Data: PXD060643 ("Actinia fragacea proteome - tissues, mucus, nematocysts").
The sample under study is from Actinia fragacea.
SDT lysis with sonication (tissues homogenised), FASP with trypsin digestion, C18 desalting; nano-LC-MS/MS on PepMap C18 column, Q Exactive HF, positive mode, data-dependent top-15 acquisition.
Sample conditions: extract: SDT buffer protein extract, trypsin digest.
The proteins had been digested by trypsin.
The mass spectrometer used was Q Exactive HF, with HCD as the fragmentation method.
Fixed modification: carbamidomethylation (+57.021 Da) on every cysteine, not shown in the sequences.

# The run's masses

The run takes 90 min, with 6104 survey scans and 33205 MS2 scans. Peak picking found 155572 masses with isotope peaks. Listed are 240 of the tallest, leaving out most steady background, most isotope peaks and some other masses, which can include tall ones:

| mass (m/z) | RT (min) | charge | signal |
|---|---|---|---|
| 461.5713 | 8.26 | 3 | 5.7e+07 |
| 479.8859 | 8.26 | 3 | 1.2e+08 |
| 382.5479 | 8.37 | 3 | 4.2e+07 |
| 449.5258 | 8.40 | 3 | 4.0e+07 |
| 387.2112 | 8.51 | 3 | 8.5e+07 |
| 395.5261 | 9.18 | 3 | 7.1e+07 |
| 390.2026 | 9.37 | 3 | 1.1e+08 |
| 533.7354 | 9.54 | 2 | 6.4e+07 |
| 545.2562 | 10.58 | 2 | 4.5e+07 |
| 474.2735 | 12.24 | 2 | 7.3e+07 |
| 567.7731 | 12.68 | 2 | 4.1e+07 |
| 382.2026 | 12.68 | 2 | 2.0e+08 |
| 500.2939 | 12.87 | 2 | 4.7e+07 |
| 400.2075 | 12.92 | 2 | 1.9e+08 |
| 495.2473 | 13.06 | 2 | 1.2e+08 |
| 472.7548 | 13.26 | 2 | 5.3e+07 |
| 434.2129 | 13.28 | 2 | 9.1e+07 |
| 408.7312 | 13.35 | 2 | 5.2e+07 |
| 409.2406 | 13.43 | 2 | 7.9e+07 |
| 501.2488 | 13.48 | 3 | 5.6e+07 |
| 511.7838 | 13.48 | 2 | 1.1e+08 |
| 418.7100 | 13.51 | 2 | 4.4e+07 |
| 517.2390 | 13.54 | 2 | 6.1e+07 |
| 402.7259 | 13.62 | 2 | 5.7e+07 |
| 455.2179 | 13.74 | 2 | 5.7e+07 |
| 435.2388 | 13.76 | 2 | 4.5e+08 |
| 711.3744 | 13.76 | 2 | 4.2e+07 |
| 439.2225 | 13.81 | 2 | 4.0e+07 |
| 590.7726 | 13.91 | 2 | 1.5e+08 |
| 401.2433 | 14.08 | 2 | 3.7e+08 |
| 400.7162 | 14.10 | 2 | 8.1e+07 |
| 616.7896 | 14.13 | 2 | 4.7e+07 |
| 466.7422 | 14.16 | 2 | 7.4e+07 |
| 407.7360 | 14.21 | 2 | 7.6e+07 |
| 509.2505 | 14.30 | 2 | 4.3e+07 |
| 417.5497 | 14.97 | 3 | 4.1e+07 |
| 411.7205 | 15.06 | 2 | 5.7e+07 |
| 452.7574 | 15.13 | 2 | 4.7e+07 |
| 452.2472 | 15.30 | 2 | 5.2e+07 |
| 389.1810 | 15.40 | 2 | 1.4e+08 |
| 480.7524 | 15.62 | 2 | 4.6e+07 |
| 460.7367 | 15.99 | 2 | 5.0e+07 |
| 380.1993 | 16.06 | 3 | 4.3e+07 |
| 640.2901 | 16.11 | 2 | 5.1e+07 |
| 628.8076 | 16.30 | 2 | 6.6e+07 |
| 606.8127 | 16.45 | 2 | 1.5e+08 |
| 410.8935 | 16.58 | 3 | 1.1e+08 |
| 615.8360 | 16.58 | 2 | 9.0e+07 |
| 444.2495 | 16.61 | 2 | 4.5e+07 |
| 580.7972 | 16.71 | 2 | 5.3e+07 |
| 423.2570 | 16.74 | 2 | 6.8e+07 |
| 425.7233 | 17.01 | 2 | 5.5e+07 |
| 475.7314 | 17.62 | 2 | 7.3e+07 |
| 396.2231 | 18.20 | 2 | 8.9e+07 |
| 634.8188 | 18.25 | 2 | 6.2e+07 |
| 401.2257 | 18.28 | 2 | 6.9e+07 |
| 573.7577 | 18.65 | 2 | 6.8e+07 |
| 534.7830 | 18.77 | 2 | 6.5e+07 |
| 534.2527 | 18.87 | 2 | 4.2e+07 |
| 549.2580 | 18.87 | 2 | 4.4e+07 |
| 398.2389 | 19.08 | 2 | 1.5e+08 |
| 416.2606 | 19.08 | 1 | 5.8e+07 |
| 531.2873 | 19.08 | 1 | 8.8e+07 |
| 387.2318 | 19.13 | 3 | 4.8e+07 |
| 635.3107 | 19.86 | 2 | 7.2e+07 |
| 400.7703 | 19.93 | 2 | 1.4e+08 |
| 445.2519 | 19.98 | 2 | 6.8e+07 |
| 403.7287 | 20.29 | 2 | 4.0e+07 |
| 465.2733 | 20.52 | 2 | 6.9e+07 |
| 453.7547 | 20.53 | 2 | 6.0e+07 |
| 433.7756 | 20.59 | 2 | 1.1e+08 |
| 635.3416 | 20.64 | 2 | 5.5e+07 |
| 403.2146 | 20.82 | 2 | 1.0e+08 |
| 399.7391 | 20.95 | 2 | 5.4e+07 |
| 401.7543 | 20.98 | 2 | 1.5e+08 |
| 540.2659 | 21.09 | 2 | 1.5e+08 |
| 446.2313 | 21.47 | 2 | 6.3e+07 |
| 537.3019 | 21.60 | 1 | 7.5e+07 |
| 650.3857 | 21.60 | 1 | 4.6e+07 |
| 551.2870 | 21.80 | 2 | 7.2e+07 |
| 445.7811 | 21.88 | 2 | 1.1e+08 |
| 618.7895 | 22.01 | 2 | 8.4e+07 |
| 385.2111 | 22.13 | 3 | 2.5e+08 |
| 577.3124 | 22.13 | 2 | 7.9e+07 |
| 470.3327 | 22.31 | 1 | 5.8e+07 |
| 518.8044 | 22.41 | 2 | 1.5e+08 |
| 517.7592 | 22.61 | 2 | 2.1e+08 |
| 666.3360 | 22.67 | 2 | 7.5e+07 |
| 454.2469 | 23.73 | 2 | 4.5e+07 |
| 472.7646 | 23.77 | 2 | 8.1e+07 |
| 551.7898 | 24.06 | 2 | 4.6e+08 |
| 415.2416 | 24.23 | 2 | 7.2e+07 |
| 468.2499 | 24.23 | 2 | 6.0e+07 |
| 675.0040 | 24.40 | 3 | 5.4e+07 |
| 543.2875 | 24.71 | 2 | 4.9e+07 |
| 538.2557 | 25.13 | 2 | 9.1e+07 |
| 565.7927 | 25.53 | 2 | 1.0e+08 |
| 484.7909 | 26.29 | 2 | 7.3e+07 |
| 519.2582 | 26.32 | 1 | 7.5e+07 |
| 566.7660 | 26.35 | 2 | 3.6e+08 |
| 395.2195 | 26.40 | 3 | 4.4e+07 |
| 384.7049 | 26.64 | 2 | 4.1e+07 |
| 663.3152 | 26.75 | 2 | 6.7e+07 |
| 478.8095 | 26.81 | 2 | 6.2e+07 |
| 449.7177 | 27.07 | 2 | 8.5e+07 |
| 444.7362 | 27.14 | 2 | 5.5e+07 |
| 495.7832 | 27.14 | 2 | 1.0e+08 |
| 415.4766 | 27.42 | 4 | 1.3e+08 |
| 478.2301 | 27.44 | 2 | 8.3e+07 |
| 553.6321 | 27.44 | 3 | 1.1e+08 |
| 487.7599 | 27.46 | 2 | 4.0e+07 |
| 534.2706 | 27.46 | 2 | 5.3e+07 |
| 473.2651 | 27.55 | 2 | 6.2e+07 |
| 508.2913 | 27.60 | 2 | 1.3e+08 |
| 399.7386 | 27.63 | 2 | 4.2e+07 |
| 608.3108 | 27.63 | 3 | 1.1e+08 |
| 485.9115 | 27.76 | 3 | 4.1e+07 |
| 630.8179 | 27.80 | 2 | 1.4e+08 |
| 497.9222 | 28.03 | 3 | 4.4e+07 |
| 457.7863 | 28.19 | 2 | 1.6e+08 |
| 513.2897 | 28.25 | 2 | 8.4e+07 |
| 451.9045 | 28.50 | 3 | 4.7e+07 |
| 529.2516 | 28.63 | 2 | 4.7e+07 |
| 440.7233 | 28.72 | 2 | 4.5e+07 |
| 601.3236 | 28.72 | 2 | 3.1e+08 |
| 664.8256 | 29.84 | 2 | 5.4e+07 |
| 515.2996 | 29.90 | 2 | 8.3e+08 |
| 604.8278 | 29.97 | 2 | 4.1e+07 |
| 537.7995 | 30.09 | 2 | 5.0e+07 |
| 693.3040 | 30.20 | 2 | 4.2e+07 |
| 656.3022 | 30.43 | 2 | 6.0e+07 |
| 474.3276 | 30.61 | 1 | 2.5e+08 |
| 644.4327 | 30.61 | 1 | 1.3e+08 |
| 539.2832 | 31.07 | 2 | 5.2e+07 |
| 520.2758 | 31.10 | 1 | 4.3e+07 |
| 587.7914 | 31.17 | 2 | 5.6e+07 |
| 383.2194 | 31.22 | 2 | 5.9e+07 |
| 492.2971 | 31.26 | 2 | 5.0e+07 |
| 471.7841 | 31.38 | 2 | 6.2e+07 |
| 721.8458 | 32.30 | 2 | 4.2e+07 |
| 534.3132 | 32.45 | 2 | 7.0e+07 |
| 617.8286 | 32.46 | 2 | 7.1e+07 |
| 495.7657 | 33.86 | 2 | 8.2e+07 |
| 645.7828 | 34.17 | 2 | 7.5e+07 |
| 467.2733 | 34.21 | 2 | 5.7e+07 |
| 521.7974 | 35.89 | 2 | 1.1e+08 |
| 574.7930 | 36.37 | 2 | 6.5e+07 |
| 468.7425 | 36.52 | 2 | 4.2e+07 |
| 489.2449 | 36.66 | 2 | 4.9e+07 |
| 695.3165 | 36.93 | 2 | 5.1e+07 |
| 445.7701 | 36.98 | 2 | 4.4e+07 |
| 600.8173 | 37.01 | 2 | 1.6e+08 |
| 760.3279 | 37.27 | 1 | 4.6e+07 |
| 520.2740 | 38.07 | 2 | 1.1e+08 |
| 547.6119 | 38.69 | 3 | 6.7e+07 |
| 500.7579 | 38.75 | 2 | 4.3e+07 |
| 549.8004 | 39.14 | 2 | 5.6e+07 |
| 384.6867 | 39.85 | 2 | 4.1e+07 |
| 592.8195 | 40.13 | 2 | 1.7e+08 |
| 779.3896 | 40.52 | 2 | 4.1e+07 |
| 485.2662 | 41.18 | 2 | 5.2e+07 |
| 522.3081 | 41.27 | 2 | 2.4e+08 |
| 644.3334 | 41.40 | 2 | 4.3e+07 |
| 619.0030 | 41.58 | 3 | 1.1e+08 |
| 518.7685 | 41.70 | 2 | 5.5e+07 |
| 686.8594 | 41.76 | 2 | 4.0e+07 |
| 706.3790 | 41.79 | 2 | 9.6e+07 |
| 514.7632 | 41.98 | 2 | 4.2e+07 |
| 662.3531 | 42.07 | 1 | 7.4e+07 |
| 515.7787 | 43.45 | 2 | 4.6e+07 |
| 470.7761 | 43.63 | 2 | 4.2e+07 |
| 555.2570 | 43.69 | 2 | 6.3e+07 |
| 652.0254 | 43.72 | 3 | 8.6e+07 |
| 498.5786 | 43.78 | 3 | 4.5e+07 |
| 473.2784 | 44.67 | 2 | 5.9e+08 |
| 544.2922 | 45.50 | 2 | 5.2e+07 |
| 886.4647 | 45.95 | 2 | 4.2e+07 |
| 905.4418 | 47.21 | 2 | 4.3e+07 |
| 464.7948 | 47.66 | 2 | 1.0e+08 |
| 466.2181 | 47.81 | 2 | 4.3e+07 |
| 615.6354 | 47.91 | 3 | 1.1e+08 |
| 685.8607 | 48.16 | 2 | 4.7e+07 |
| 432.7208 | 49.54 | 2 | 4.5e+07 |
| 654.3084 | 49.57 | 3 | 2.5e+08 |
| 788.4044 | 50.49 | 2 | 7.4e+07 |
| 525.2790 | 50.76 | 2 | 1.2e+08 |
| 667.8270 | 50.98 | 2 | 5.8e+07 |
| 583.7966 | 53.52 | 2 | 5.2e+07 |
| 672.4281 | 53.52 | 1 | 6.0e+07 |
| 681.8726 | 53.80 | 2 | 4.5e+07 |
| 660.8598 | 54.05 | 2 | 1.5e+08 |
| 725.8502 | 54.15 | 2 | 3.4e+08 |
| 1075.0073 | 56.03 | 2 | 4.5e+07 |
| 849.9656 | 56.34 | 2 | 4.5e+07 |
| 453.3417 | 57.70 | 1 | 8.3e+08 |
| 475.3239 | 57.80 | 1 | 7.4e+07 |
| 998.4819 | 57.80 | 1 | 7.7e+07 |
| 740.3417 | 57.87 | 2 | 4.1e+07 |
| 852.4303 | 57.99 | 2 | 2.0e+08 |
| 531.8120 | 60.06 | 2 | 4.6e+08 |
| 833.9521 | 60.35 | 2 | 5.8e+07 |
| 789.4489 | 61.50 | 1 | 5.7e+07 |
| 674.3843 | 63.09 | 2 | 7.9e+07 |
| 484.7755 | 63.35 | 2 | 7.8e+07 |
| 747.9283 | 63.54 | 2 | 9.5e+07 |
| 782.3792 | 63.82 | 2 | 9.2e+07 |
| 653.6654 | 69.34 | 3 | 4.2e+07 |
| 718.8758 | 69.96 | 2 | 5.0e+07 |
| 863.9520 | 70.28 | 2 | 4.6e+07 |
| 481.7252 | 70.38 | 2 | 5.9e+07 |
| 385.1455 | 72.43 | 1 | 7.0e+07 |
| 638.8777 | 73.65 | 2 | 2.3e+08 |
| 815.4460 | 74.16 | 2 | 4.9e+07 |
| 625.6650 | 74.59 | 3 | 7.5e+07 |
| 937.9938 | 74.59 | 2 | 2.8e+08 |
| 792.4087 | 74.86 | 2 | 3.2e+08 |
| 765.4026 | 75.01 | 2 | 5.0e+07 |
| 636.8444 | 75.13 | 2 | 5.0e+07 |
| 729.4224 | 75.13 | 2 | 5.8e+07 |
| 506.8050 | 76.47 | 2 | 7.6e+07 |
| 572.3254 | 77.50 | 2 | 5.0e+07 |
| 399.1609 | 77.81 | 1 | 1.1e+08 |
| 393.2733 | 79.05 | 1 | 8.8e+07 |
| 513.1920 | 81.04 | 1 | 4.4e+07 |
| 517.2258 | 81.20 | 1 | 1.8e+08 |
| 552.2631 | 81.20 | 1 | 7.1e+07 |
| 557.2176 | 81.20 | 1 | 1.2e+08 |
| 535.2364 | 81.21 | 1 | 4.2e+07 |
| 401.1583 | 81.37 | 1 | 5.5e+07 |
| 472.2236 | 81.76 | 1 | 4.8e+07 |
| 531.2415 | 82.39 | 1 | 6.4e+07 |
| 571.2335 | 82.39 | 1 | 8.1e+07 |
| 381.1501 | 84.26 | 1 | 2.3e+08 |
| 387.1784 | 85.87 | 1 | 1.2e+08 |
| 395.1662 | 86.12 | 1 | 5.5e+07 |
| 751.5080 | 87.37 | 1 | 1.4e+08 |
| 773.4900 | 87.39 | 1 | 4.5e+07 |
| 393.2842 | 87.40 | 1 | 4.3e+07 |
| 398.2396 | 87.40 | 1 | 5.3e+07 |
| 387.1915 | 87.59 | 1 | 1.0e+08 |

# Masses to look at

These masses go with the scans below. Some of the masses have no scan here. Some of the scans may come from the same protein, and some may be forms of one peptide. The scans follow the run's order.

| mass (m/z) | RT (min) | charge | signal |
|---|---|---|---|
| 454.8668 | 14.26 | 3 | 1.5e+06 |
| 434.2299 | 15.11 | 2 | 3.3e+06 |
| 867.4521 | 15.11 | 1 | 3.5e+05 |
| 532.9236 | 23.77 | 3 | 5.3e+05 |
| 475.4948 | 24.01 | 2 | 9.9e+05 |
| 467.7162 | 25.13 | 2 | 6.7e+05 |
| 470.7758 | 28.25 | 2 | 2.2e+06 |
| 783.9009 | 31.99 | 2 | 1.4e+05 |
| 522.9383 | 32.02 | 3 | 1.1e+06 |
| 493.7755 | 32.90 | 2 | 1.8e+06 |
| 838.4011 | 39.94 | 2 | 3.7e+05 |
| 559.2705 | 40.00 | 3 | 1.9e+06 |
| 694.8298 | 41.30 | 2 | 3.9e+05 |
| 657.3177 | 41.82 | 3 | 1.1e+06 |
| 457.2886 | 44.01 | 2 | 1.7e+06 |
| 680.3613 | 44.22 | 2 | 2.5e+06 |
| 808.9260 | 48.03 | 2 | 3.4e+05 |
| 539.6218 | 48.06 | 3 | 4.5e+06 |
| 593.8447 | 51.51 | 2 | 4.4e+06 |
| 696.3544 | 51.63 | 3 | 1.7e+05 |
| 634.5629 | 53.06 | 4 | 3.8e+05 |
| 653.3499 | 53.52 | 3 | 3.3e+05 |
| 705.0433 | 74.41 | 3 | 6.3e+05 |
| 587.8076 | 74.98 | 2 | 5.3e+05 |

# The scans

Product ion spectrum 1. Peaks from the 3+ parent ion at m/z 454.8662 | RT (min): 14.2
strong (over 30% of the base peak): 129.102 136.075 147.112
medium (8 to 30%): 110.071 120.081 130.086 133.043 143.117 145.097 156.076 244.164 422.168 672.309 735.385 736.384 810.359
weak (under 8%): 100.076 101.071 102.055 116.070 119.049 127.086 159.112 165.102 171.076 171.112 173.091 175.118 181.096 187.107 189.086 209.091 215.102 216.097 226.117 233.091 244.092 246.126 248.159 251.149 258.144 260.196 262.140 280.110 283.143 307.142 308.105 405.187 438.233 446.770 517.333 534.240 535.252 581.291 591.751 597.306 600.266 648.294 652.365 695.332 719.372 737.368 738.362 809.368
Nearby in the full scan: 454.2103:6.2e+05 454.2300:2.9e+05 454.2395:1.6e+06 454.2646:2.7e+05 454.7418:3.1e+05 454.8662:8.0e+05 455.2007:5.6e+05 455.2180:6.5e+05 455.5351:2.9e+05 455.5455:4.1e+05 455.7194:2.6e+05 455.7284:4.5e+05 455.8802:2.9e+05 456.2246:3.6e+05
ID: YNEFHHLCDK
Estimated probability: 99%
Protein: Serine/threonine-protein kinase Sgk1-like isoform X1 (LOC116294059, A0A6P8HQR3, Actinia tenebrosa)
Identified fragments:
147.11: y1+
262.14: y2+
422.17: y3+
535.25: y4+
672.31: y5+
809.37: y6+
405.19: y6++
600.27: y9++
129.10: y1-H2O+
130.09: y1-NH3+
534.24: y8-H2O++
591.75: y9-NH3++
216.10: int NE-CO
244.09: int NE
251.15: int HL
102.06: imm E
110.07: imm H
120.08: imm F
133.04: imm C(cam)
136.08: imm Y

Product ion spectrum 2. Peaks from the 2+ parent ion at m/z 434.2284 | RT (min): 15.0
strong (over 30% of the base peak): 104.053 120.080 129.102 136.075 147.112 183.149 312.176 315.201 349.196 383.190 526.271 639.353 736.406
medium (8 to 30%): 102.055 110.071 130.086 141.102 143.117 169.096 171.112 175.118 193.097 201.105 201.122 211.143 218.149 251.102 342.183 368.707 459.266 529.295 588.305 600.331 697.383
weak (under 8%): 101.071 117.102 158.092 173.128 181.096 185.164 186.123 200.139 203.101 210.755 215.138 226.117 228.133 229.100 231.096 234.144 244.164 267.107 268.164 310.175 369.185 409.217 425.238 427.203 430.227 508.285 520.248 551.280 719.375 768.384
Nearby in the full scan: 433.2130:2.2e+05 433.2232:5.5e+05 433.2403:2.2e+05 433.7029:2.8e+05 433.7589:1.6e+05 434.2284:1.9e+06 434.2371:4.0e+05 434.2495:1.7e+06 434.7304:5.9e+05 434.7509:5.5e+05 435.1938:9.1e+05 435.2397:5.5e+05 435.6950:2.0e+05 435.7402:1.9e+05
ID: MPIVDHR
Estimated probability: 99%
Protein: Elastase-1-like (LOC116297737, A0A6P8I2Y9, Actinia tenebrosa)
Identified fragments:
175.12: y1+
312.18: y2+
427.20: y3+
526.27: y4+
639.35: y5+
736.41: y6+
368.71: y6++
229.10: b2+
342.18: b3+
158.09: y1-NH3+
719.38: y6-NH3+
201.11: a2+
425.24: int PIVD
104.05: imm M
110.07: imm H

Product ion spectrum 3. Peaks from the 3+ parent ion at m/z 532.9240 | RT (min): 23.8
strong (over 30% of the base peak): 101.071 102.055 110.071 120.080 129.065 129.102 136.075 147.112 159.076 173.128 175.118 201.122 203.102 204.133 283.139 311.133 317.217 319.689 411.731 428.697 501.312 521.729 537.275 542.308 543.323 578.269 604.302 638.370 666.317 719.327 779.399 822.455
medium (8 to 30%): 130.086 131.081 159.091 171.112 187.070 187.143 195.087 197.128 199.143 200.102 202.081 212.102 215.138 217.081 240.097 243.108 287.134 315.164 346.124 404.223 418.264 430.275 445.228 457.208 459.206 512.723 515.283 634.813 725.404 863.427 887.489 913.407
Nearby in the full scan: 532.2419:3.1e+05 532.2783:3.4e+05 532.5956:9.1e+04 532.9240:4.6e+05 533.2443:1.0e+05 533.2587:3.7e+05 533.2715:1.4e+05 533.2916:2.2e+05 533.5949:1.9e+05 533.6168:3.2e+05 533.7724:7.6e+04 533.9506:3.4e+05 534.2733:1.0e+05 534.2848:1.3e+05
ID: none found

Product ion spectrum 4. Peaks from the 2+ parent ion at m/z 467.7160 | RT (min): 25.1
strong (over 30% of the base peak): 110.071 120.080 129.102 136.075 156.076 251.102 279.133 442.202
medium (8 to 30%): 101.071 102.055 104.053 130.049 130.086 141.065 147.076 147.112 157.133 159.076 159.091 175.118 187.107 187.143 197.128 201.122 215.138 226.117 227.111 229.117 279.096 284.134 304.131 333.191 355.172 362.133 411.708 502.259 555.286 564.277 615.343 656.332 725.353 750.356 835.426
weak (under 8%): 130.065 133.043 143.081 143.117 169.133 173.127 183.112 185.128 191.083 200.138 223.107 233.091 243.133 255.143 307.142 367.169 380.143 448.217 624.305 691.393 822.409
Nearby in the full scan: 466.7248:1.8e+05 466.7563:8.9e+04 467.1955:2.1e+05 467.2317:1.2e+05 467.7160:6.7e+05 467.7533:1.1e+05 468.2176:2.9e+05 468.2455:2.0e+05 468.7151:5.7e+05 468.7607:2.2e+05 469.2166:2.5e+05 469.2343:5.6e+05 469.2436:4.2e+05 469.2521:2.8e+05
ID: DYTLSAGAH
Estimated probability: 99%
Protein: Elastase-1-like (LOC116297737, A0A6P8I2Y9, Actinia tenebrosa)
Identified fragments:
156.08: y1+
227.11: y2+
284.13: y3+
355.17: y4+
442.20: y5+
555.29: y6+
656.33: y7+
279.10: b2+
380.14: b3+
362.13: b3-H2O+
251.10: a2+
141.07: int SA-H2O
159.08: int SA
173.13: int LS-CO
183.11: int LS-H2O
187.14: int TL-CO
197.13: int TL-H2O
201.12: int LS
215.14: int TL
110.07: imm H
136.08: imm Y

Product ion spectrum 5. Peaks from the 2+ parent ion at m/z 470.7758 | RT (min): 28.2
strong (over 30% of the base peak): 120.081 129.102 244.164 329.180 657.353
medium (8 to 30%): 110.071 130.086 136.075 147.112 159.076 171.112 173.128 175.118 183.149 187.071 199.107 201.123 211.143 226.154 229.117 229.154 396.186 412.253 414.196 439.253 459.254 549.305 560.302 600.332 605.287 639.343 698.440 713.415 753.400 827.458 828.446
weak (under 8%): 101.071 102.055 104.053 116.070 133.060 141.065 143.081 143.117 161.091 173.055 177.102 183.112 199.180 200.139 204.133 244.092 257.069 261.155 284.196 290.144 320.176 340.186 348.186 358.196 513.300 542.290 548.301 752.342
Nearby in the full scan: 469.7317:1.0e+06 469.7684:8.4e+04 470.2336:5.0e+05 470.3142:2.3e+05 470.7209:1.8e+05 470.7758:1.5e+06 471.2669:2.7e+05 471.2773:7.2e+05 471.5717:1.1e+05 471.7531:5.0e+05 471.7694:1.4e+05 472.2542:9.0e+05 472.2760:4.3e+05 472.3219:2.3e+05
ID: LGLPTGGTPK
Estimated probability: 99%
Protein: Glucosamine-6-phosphate isomerase (LOC116307094, A0A6P8J7L0, Actinia tenebrosa)
Identified fragments:
147.11: y1+
244.16: y2+
459.25: y5+
560.30: y6+
657.35: y7+
329.18: y7++
827.46: y9+
171.11: b2+
284.20: b3+
129.10: y1-H2O+
130.09: y1-NH3+
226.15: y2-H2O+
542.29: y6-H2O+
639.34: y7-H2O+
320.18: y7-H2O++
143.12: a2+
141.07: int TG-H2O
159.08: int TG
183.15: int LP-CO
199.11: int PT
211.14: int LP
414.20: int PTGGT

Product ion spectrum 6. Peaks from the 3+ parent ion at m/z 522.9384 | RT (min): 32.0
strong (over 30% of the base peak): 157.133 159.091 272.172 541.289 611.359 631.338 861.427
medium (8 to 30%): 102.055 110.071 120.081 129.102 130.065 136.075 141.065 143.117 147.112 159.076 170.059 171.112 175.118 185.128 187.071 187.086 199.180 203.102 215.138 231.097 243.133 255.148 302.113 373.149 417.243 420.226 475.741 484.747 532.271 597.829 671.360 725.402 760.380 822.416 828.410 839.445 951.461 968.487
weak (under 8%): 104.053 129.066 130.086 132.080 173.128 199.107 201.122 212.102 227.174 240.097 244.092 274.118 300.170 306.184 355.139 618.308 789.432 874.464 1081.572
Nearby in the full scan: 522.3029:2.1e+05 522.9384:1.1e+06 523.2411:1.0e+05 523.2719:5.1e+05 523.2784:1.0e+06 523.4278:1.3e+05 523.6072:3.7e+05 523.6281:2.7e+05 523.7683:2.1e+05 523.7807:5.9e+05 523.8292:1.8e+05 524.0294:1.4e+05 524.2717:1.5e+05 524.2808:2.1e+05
ID: ADWLIENNPNKPR
Estimated probability: 99%
Protein: Nucleoside diphosphate kinase homolog 5 (LOC116294141, A0A6P8HPL5, Actinia tenebrosa)
Identified fragments:
175.12: y1+
272.17: y2+
611.36: y5+
306.18: y5++
725.40: y6+
839.45: y7+
420.23: y7++
968.49: y8+
484.75: y8++
1081.57: y9+
541.29: y9++
597.83: y10++
187.07: b2+
373.15: b3+
822.42: y7-NH3+
951.46: y8-NH3+
475.74: y8-H2O++
355.14: b3-H2O+
159.08: a2+
102.06: imm E
159.09: imm W

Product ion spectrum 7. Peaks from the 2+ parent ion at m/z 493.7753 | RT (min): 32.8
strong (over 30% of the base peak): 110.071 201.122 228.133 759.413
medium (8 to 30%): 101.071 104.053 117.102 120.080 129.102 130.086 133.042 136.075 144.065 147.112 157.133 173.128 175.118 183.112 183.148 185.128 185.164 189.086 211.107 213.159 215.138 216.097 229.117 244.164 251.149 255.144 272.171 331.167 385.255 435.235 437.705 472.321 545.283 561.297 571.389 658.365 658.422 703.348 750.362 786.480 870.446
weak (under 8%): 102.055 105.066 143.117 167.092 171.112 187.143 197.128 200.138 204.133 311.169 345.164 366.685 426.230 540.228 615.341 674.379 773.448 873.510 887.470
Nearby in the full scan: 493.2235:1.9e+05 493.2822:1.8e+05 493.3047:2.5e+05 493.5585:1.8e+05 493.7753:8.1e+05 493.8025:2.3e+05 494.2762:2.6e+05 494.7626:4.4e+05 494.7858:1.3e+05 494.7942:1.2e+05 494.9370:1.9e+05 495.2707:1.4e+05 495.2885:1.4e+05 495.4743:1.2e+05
ID: VQTLCLPR
Estimated probability: 99%
Protein: Elastase-1-like (LOC116297737, A0A6P8I2Y9, Actinia tenebrosa)
Identified fragments:
175.12: y1+
272.17: y2+
385.26: y3+
545.28: y4+
658.37: y5+
759.41: y6+
887.47: y7+
228.13: b2+
255.14: y2-NH3+
870.45: y7-NH3+
435.24: y7-H2O++
211.11: b2-NH3+
311.17: b3-H2O+
200.14: a2+
101.07: imm Q
133.04: imm C(cam)

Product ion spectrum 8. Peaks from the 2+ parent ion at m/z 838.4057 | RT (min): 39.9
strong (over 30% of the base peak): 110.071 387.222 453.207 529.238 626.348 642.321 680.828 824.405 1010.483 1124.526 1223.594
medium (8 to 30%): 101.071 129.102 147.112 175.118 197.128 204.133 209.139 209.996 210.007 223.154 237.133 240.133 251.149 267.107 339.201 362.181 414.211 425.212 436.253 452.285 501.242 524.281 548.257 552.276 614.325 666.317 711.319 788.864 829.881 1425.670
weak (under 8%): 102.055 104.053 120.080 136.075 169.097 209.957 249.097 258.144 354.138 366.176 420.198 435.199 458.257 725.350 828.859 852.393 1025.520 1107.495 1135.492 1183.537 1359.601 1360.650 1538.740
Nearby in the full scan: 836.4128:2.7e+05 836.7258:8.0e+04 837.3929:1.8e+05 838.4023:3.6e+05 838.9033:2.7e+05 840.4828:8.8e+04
ID: VSEHVNWIYQNMR
Estimated probability: 99%
Protein: Elastase-1-like (LOC116297737, A0A6P8I2Y9, Actinia tenebrosa)
Identified fragments:
175.12: y1+
420.20: y3+
548.26: y4+
711.32: y5+
824.41: y6+
1010.48: y7+
1124.53: y8+
1223.59: y9+
1360.65: y10+
680.83: y10++
788.86: y12++
453.21: b4+
552.28: b5+
666.32: b6+
852.39: b7+
1107.50: y8-NH3+
169.10: b2-H2O+
435.20: b4-H2O+
425.21: a4+
524.28: a5+
829.88: parent-NH3++
209.14: int HV-CO
237.13: int HV
249.10: int EH-H2O
267.11: int EH
354.14: int SEH
366.18: int EHV
414.21: int NWI
101.07: imm Q
102.06: imm E
104.05: imm M
110.07: imm H
136.08: imm Y

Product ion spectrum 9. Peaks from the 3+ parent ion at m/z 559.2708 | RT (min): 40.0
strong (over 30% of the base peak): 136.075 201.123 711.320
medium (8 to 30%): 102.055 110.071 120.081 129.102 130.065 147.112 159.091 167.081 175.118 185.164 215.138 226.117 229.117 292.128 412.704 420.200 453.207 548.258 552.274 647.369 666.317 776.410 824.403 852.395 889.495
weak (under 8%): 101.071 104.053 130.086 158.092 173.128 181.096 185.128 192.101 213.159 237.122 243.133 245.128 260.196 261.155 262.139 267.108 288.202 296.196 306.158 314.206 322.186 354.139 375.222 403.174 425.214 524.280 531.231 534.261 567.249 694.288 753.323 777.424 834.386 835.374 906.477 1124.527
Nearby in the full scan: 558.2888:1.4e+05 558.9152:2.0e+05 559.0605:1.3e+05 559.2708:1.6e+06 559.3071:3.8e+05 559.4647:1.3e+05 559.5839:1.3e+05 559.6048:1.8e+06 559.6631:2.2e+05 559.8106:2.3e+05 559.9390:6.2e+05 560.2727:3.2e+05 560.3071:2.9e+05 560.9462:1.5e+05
Same neutral mass as scan 8, in a different charge state and at about the same time. The peaks in common include that scan's b6+, b7+, y1+, y3+, y4+, y5+, y6+ and y8+.
ID: VSEHVNWIYQNMR
Estimated probability: 99%
Protein: Elastase-1-like (LOC116297737, A0A6P8I2Y9, Actinia tenebrosa)
Identified fragments:
175.12: y1+
306.16: y2+
420.20: y3+
548.26: y4+
711.32: y5+
824.40: y6+
412.70: y6++
1124.53: y8+
453.21: b4+
552.27: b5+
666.32: b6+
852.40: b7+
158.09: y1-NH3+
403.17: y3-NH3+
531.23: y4-NH3+
694.29: y5-NH3+
534.26: b5-H2O+
834.39: b7-H2O+
835.37: b7-NH3+
425.21: a4+
524.28: a5+
267.11: int EH
292.13: int YQ
354.14: int SEH
101.07: imm Q
102.06: imm E
104.05: imm M
110.07: imm H
136.08: imm Y
159.09: imm W

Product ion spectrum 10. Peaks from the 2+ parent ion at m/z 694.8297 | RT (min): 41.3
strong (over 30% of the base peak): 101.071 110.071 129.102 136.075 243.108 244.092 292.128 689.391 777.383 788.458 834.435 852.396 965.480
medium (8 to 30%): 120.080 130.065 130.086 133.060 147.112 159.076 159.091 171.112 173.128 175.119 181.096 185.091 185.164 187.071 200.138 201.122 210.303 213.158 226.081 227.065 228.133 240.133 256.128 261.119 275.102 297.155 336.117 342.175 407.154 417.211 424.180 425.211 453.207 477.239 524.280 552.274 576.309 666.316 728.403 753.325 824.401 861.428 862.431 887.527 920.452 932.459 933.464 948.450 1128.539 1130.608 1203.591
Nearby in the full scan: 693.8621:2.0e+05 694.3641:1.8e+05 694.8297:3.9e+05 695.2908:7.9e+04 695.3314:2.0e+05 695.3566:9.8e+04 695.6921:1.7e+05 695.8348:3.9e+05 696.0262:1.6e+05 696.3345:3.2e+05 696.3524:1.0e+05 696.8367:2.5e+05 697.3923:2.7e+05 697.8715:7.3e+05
Relative to scan 9, the neutral mass is about 287.15 Da lighter. The peaks in common include scan 9's b4+, b5+, b6+ and b7+. Moved by the same mass: that scan's y4+ to 261.12 (y2+ here), y5+ to 424.18 (y3+ here).
ID: VSEHVNWIYQN
Estimated probability: 99%
Protein: Elastase-1-like (LOC116297737, A0A6P8I2Y9, Actinia tenebrosa)
Identified fragments:
133.06: y1+
261.12: y2+
424.18: y3+
453.21: b4+
552.27: b5+
666.32: b6+
852.40: b7+
965.48: b8+
1128.54: b9+
243.11: y2-H2O+
244.09: y2-NH3+
407.15: y3-NH3+
948.45: b8-NH3+
425.21: a4+
524.28: a5+
824.40: a7+
101.07: imm Q
110.07: imm H
136.08: imm Y
159.09: imm W

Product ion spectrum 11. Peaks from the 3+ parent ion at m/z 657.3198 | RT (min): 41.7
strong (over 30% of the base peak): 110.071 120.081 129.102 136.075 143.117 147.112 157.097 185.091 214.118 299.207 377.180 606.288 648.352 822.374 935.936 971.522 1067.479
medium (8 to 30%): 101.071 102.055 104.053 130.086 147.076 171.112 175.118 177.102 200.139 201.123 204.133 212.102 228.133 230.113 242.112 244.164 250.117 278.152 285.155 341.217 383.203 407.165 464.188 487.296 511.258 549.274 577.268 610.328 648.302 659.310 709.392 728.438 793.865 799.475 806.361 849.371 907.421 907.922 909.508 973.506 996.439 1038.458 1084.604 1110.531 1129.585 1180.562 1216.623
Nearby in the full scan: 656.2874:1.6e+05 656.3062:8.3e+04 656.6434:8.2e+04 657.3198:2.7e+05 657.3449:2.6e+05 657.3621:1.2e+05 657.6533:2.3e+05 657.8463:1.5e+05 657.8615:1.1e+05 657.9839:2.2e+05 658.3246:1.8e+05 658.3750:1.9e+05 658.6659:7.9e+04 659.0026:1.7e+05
ID: VGGIGPDGHIAFNEPGSSMK
Estimated probability: 99%
Protein: Glucosamine-6-phosphate isomerase (LOC116307094, A0A6P8J7L0, Actinia tenebrosa)
Identified fragments:
147.11: y1+
278.15: y2+
606.29: y6+
849.37: y8+
996.44: y9+
1067.48: y10+
1180.56: y11+
659.31: y12++
793.87: y15++
822.37: y16++
907.42: y18++
935.94: y19++
157.10: b2+
214.12: b3+
130.09: y1-NH3+
129.10: a2+
143.12: int GI-CO
171.11: int GI
228.13: int GGI
242.11: int PGS
285.16: int GGIG
407.17: int PDGH
102.06: imm E
104.05: imm M
110.07: imm H
120.08: imm F
907.92: y18++ isotope

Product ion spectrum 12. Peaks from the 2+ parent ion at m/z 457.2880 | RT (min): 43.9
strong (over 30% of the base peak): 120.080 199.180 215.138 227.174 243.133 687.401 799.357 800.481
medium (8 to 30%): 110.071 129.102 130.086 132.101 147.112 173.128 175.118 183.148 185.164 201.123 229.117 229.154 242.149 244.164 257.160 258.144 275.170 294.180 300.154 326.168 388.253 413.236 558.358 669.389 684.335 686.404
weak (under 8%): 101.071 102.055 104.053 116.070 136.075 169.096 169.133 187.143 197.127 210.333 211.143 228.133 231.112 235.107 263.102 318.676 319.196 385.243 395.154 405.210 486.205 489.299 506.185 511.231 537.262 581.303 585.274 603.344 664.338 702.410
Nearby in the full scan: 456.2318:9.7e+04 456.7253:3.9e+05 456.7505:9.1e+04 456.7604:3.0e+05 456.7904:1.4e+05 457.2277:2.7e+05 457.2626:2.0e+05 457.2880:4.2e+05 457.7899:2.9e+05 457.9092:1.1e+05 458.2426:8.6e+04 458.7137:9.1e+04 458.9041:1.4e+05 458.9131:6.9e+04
ID: ILEGLLQK
Estimated probability: 99%
Protein: Serine/threonine-protein kinase Sgk1-like isoform X1 (LOC116294059, A0A6P8HQR3, Actinia tenebrosa)
Identified fragments:
147.11: y1+
275.17: y2+
388.25: y3+
558.36: y5+
687.40: y6+
800.48: y7+
227.17: b2+
413.24: b4+
129.10: y1-H2O+
130.09: y1-NH3+
257.16: y2-H2O+
258.14: y2-NH3+
669.39: y6-H2O+
199.18: a2+
385.24: a4+
300.15: int LEG
101.07: imm Q
102.06: imm E

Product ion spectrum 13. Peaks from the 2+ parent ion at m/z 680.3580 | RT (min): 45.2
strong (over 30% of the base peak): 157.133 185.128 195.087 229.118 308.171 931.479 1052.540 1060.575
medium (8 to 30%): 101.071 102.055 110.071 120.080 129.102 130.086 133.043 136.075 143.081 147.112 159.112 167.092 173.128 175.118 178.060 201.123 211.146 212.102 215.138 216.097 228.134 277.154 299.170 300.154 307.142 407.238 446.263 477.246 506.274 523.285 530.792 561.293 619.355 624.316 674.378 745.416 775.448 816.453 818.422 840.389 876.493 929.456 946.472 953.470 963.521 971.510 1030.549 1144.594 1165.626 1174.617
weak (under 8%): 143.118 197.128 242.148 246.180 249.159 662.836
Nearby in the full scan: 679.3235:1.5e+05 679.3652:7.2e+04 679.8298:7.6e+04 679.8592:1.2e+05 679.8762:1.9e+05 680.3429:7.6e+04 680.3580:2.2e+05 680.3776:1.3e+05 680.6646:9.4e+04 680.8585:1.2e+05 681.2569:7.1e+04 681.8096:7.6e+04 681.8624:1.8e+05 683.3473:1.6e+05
ID: GHIVLTDFGLCK
Estimated probability: 99%
Protein: Serine/threonine-protein kinase Sgk1-like isoform X1 (LOC116294059, A0A6P8HQR3, Actinia tenebrosa)
Identified fragments:
147.11: y1+
307.14: y2+
477.25: y4+
624.32: y5+
840.39: y7+
953.47: y8+
1052.54: y9+
1165.63: y10+
195.09: b2+
308.17: b3+
407.24: b4+
129.10: y1-H2O+
130.09: y1-NH3+
167.09: a2+
110.07: imm H
120.08: imm F
133.04: imm C(cam)

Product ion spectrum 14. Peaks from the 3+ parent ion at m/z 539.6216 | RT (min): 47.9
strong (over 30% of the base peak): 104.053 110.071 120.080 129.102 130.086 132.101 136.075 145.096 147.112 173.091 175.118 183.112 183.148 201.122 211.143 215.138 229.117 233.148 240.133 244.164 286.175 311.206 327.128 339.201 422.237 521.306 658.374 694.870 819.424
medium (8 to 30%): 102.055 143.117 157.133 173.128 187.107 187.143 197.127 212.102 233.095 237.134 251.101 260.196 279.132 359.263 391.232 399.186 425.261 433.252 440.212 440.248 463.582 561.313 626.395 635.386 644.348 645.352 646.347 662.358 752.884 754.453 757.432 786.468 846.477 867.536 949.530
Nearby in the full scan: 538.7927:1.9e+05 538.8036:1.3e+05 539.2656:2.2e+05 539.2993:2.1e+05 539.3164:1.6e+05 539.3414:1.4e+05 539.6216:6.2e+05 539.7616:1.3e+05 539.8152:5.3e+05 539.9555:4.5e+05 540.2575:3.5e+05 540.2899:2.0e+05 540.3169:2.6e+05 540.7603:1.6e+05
ID: IDPNDLYKPSDVLK
Estimated probability: 99%
Protein: Elastase-1-like (LOC116297737, A0A6P8I2Y9, Actinia tenebrosa)
Identified fragments:
147.11: y1+
260.20: y2+
359.26: y3+
658.37: y6+
786.47: y7+
949.53: y8+
646.35: y11++
694.87: y12++
463.58: y12+++
229.12: b2+
440.21: b4+
129.10: y1-H2O+
130.09: y1-NH3+
201.12: a2+
327.13: int DPN
399.19: int PSDV
136.08: imm Y

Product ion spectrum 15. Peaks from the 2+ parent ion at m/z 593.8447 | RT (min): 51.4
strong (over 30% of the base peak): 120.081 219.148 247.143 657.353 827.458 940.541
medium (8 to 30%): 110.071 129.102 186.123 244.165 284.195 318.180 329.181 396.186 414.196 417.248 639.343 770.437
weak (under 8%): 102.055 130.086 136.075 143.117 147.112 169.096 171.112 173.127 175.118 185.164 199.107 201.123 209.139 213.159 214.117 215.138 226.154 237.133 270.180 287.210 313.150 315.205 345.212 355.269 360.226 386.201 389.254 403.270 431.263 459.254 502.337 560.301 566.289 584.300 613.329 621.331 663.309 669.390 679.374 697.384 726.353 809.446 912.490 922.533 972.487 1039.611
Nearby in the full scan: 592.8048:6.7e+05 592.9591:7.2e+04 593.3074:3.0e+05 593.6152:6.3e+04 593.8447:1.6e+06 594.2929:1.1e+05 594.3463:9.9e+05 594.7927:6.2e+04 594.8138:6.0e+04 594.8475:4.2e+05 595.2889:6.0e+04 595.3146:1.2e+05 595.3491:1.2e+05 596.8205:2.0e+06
Relative to scan 5, this peptide measures about 246.14 Da heavier. The peaks in common include that scan's y1+, y2+, y5+, y6+, y7+, y7++ and y9+. Moved by the same mass: that scan's b2+ to 417.25 (b4+ here).
ID: FVLGLPTGGTPK
Estimated probability: 99%
Protein: Glucosamine-6-phosphate isomerase (LOC116307094, A0A6P8J7L0, Actinia tenebrosa)
Identified fragments:
147.11: y1+
244.17: y2+
345.21: y3+
459.25: y5+
560.30: y6+
657.35: y7+
329.18: y7++
770.44: y8+
827.46: y9+
940.54: y10+
1039.61: y11+
247.14: b2+
360.23: b3+
417.25: b4+
129.10: y1-H2O+
130.09: y1-NH3+
226.15: y2-H2O+
639.34: y7-H2O+
809.45: y9-H2O+
922.53: y10-H2O+
219.15: a2+
389.25: a4+
143.12: int LG-CO
171.11: int LG
185.16: int VL-CO
199.11: int PT
213.16: int VL
270.18: int VLG
284.20: int LGL
313.15: int PTGG
414.20: int PTGGT
120.08: imm F

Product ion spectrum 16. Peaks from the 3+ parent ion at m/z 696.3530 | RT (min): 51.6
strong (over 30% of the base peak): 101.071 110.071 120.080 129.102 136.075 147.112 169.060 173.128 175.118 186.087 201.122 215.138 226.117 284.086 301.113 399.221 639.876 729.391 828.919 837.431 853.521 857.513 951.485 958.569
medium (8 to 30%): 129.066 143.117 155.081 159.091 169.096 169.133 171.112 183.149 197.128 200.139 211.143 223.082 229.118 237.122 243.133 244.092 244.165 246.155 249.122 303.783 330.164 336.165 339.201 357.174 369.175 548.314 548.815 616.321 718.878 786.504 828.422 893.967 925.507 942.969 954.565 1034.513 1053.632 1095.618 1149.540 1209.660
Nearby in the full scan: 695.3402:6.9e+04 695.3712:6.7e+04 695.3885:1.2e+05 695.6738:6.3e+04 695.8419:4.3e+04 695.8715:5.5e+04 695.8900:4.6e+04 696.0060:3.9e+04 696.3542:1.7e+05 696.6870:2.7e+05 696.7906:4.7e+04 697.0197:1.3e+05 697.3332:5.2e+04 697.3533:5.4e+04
ID: GQDISETFNHTNGLTLIAR
Estimated probability: 99%
Protein: Serine/threonine-protein phosphatase (LOC116308487, A0A6P8J538, Actinia tenebrosa)
Identified fragments:
175.12: y1+
246.16: y2+
857.51: y8+
958.57: y9+
1095.62: y10+
548.31: y10++
1209.66: y11+
729.39: y13++
837.43: y15++
893.97: y16++
951.49: y17++
186.09: b2+
301.11: b3+
828.42: y15-H2O++
828.92: y15-NH3++
942.97: y17-NH3++
169.06: b2-NH3+
284.09: b3-NH3+
143.12: int GL-CO
171.11: int GL
173.13: int IS-CO
197.13: int LT-H2O
201.12: int IS
215.14: int LT
229.12: int DI
244.09: int QD
249.12: int TF
330.16: int ISE
357.17: int QDI
101.07: imm Q
110.07: imm H
120.08: imm F
548.82: y10++ isotope

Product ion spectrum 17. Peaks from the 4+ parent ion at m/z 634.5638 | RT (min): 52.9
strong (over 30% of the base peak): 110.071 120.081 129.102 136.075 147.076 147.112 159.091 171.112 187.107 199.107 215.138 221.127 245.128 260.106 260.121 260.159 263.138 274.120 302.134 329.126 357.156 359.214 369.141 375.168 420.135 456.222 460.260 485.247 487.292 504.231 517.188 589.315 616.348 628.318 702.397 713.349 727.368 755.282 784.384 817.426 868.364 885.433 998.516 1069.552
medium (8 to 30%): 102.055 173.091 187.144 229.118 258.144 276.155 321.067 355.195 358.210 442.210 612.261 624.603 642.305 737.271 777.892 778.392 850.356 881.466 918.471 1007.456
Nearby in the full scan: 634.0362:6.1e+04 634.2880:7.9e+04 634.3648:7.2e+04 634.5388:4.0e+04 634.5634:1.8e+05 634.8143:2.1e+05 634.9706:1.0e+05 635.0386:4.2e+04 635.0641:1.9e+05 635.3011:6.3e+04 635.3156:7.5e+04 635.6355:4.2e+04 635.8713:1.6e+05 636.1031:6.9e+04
ID: GGHNCGATLLTPTWAITAAHCVAR
Estimated probability: 90%
Protein: Elastase-1-like (LOC116297737, A0A6P8I2Y9, Actinia tenebrosa)
Identified fragments:
642.31: y5+
713.35: y6+
784.38: y7+
885.43: y8+
998.52: y9+
1069.55: y10+
628.32: y11++
727.37: y13++
485.25: y13+++
777.89: y14++
755.28: b8+
868.36: b9+
737.27: b8-H2O+
369.14: b8-H2O++
850.36: b9-H2O+
456.22: int PTWA
110.07: imm H
159.09: imm W
778.39: y14++ isotope

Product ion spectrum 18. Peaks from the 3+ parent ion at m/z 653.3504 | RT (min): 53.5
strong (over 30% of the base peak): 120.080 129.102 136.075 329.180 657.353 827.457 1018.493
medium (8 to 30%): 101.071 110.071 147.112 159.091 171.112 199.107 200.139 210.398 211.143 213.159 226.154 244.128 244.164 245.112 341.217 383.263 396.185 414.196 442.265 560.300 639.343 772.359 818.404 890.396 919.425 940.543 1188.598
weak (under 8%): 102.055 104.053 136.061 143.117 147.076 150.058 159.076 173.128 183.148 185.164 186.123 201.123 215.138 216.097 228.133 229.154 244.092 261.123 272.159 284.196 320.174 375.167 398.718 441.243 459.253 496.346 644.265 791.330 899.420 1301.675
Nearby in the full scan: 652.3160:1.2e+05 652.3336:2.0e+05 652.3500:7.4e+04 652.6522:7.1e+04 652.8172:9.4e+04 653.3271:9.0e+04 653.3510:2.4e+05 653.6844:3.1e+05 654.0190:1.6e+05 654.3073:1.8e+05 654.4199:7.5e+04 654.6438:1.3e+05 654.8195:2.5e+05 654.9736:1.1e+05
Relative to scan 15, the neutral mass is about 771.35 Da heavier. The peaks in common include that scan's y1+, y2+, y5+, y6+, y7+, y7++, y9+ and y10+. Moved by the same mass: scan 15's b2+ to 1018.49 (b9+ here), b4+ to 1188.60 (b11+ here).
ID: KPGPDNYFVLGLPTGGTPK
Estimated probability: 99%
Protein: Glucosamine-6-phosphate isomerase (LOC116307094, A0A6P8J7L0, Actinia tenebrosa)
Identified fragments:
147.11: y1+
244.16: y2+
459.25: y5+
560.30: y6+
657.35: y7+
329.18: y7++
827.46: y9+
940.54: y10+
226.15: b2+
772.36: b7+
919.43: b8+
1018.49: b9+
1188.60: b11+
1301.68: b12+
129.10: y1-H2O+
441.24: y5-H2O+
639.34: y7-H2O+
320.17: y7-H2O++
143.12: int LG-CO
159.08: int TG
171.11: int LG
183.15: int LP-CO
185.16: int VL-CO
199.11: int PT
211.14: int LP
213.16: int VL
216.10: int TGG
284.20: int LGL
383.26: int VLGL
414.20: int PTGGT
644.27: int PGPDNY
120.08: imm F
136.08: imm Y

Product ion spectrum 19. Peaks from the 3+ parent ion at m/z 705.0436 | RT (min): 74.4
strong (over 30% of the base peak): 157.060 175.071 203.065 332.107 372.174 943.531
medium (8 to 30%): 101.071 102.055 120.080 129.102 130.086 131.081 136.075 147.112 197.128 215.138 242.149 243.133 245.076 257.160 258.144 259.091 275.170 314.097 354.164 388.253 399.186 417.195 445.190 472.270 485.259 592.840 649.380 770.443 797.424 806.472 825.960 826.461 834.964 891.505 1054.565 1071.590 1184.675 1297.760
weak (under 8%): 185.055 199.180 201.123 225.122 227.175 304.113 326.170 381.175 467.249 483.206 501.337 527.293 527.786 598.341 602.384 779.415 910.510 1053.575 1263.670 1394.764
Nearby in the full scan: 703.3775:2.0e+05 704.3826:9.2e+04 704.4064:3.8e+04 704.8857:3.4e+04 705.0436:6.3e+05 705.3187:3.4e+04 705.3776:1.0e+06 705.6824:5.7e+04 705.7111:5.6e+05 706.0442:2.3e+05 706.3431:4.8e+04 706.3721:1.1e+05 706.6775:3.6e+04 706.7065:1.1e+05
ID: SDEIEEIILQHGFTILQK
Estimated probability: 99%
Protein: Nucleoside diphosphate kinase homolog 5 (LOC116294141, A0A6P8HPL5, Actinia tenebrosa)
Identified fragments:
147.11: y1+
275.17: y2+
388.25: y3+
501.34: y4+
602.38: y5+
806.47: y7+
943.53: y8+
472.27: y8++
1071.59: y9+
1184.68: y10+
592.84: y10++
1297.76: y11+
649.38: y11++
770.44: y13++
834.96: y14++
891.51: y15++
203.07: b2+
332.11: b3+
445.19: b4+
129.10: y1-H2O+
130.09: y1-NH3+
257.16: y2-H2O+
258.14: y2-NH3+
1053.58: y9-H2O+
1054.57: y9-NH3+
527.29: y9-H2O++
527.79: y9-NH3++
825.96: y14-H2O++
185.06: b2-H2O+
314.10: b3-H2O+
175.07: a2+
304.11: a3+
417.20: a4+
197.13: int TI-H2O
199.18: int II-CO
215.14: int TI
225.12: int EI-H2O
227.18: int II
242.15: int LQ
243.13: int EI
245.08: int DE
259.09: int EE
354.16: int EIE-H2O
372.17: int EIE
485.26: int IEEI
101.07: imm Q
102.06: imm E
120.08: imm F
826.46: y14-H2O++ isotope

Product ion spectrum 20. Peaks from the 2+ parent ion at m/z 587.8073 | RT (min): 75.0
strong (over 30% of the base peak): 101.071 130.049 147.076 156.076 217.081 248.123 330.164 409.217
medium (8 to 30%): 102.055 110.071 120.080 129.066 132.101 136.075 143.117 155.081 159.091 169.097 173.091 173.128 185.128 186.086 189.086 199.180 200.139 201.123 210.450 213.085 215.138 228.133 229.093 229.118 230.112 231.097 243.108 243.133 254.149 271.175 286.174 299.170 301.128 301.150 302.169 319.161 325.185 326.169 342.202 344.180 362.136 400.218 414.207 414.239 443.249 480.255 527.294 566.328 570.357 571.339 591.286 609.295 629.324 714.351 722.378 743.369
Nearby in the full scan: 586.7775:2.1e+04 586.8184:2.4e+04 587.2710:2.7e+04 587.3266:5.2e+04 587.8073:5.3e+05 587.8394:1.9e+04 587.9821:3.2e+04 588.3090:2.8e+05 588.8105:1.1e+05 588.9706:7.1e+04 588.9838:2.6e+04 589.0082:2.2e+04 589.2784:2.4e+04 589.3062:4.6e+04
ID: TEVLWNLATQ
Estimated probability: 99%
Protein: Uncharacterized protein LOC116288498 isoform X1 (LOC116288498, A0A6P8HF14, Actinia tenebrosa)
Identified fragments:
147.08: y1+
248.12: y2+
319.16: y3+
231.10: b2+
330.16: b3+
443.25: b4+
629.32: b5+
743.37: b6+
129.07: y1-H2O+
130.05: y1-NH3+
230.11: y2-H2O+
301.15: y3-H2O+
414.24: y4-H2O+
714.35: y6-H2O+
213.09: b2-H2O+
302.17: a3+
286.17: int LAT
299.17: int NLA
342.20: int EVL
400.22: int NLAT
527.29: int LWNL
101.07: imm Q
102.06: imm E
159.09: imm W

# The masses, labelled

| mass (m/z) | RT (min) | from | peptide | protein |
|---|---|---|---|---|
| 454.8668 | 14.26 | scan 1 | YNEFHHLCDK | Serine/threonine-protein kinase Sgk1-like isoform X1 (A0A6P8HQR3) |
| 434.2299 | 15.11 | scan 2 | MPIVDHR | Elastase-1-like (A0A6P8I2Y9) |
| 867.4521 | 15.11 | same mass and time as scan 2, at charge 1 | MPIVDHR | Elastase-1-like (A0A6P8I2Y9) |
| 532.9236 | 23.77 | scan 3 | unassigned | - |
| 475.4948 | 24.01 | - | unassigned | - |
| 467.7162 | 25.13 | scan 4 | DYTLSAGAH | Elastase-1-like (A0A6P8I2Y9) |
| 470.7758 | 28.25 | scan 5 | LGLPTGGTPK | Glucosamine-6-phosphate isomerase (A0A6P8J7L0) |
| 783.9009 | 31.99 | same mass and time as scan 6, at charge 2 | ADWLIENNPNKPR | Nucleoside diphosphate kinase homolog 5 (A0A6P8HPL5) |
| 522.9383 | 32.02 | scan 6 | ADWLIENNPNKPR | Nucleoside diphosphate kinase homolog 5 (A0A6P8HPL5) |
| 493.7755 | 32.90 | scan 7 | VQTLCLPR | Elastase-1-like (A0A6P8I2Y9) |
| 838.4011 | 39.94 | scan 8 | VSEHVNWIYQNMR | Elastase-1-like (A0A6P8I2Y9) |
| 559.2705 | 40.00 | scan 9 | VSEHVNWIYQNMR | Elastase-1-like (A0A6P8I2Y9) |
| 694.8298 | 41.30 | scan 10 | VSEHVNWIYQN | Elastase-1-like (A0A6P8I2Y9) |
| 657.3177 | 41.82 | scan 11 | VGGIGPDGHIAFNEPGSSMK | Glucosamine-6-phosphate isomerase (A0A6P8J7L0) |
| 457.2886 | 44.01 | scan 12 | ILEGLLQK | Serine/threonine-protein kinase Sgk1-like isoform X1 (A0A6P8HQR3) |
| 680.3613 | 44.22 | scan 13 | GHIVLTDFGLCK | Serine/threonine-protein kinase Sgk1-like isoform X1 (A0A6P8HQR3) |
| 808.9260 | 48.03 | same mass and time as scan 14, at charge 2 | IDPNDLYKPSDVLK | Elastase-1-like (A0A6P8I2Y9) |
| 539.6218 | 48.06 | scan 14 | IDPNDLYKPSDVLK | Elastase-1-like (A0A6P8I2Y9) |
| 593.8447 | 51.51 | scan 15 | FVLGLPTGGTPK | Glucosamine-6-phosphate isomerase (A0A6P8J7L0) |
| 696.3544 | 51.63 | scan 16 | GQDISETFNHTNGLTLIAR | Serine/threonine-protein phosphatase (A0A6P8J538) |
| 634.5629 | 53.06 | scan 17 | GGHNCGATLLTPTWAITAAHCVAR | Elastase-1-like (A0A6P8I2Y9) |
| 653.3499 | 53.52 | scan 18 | KPGPDNYFVLGLPTGGTPK | Glucosamine-6-phosphate isomerase (A0A6P8J7L0) |
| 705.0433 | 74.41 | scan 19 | SDEIEEIILQHGFTILQK | Nucleoside diphosphate kinase homolog 5 (A0A6P8HPL5) |
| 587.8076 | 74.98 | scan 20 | TEVLWNLATQ | Uncharacterized protein LOC116288498 isoform X1 (A0A6P8HF14) |

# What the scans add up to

- Scans 1, 12 and 13: 3 peptides of Serine/threonine-protein kinase Sgk1-like isoform X1 (LOC116294059, A0A6P8HQR3, Actinia tenebrosa). These scans cover residues 45-54, 296-307 and 389-396 of its 496 residues.
- Scans 2, 4, 7, 8, 9, 10, 14 and 17: 7 peptides of Elastase-1-like (LOC116297737, A0A6P8I2Y9, Actinia tenebrosa). These scans cover residues 48-71, 77-85, 129-136, 155-168, 172-178 and 245-257 of its 258 residues.
- Scans 5, 11, 15 and 18: 4 peptides of Glucosamine-6-phosphate isomerase (LOC116307094, A0A6P8J7L0, Actinia tenebrosa). These scans cover residues 28-46 and 135-154 of its 290 residues.
- Scans 6 and 19: 2 peptides of Nucleoside diphosphate kinase homolog 5 (LOC116294141, A0A6P8HPL5, Actinia tenebrosa). These scans cover residues 32-49 and 194-206 of its 219 residues.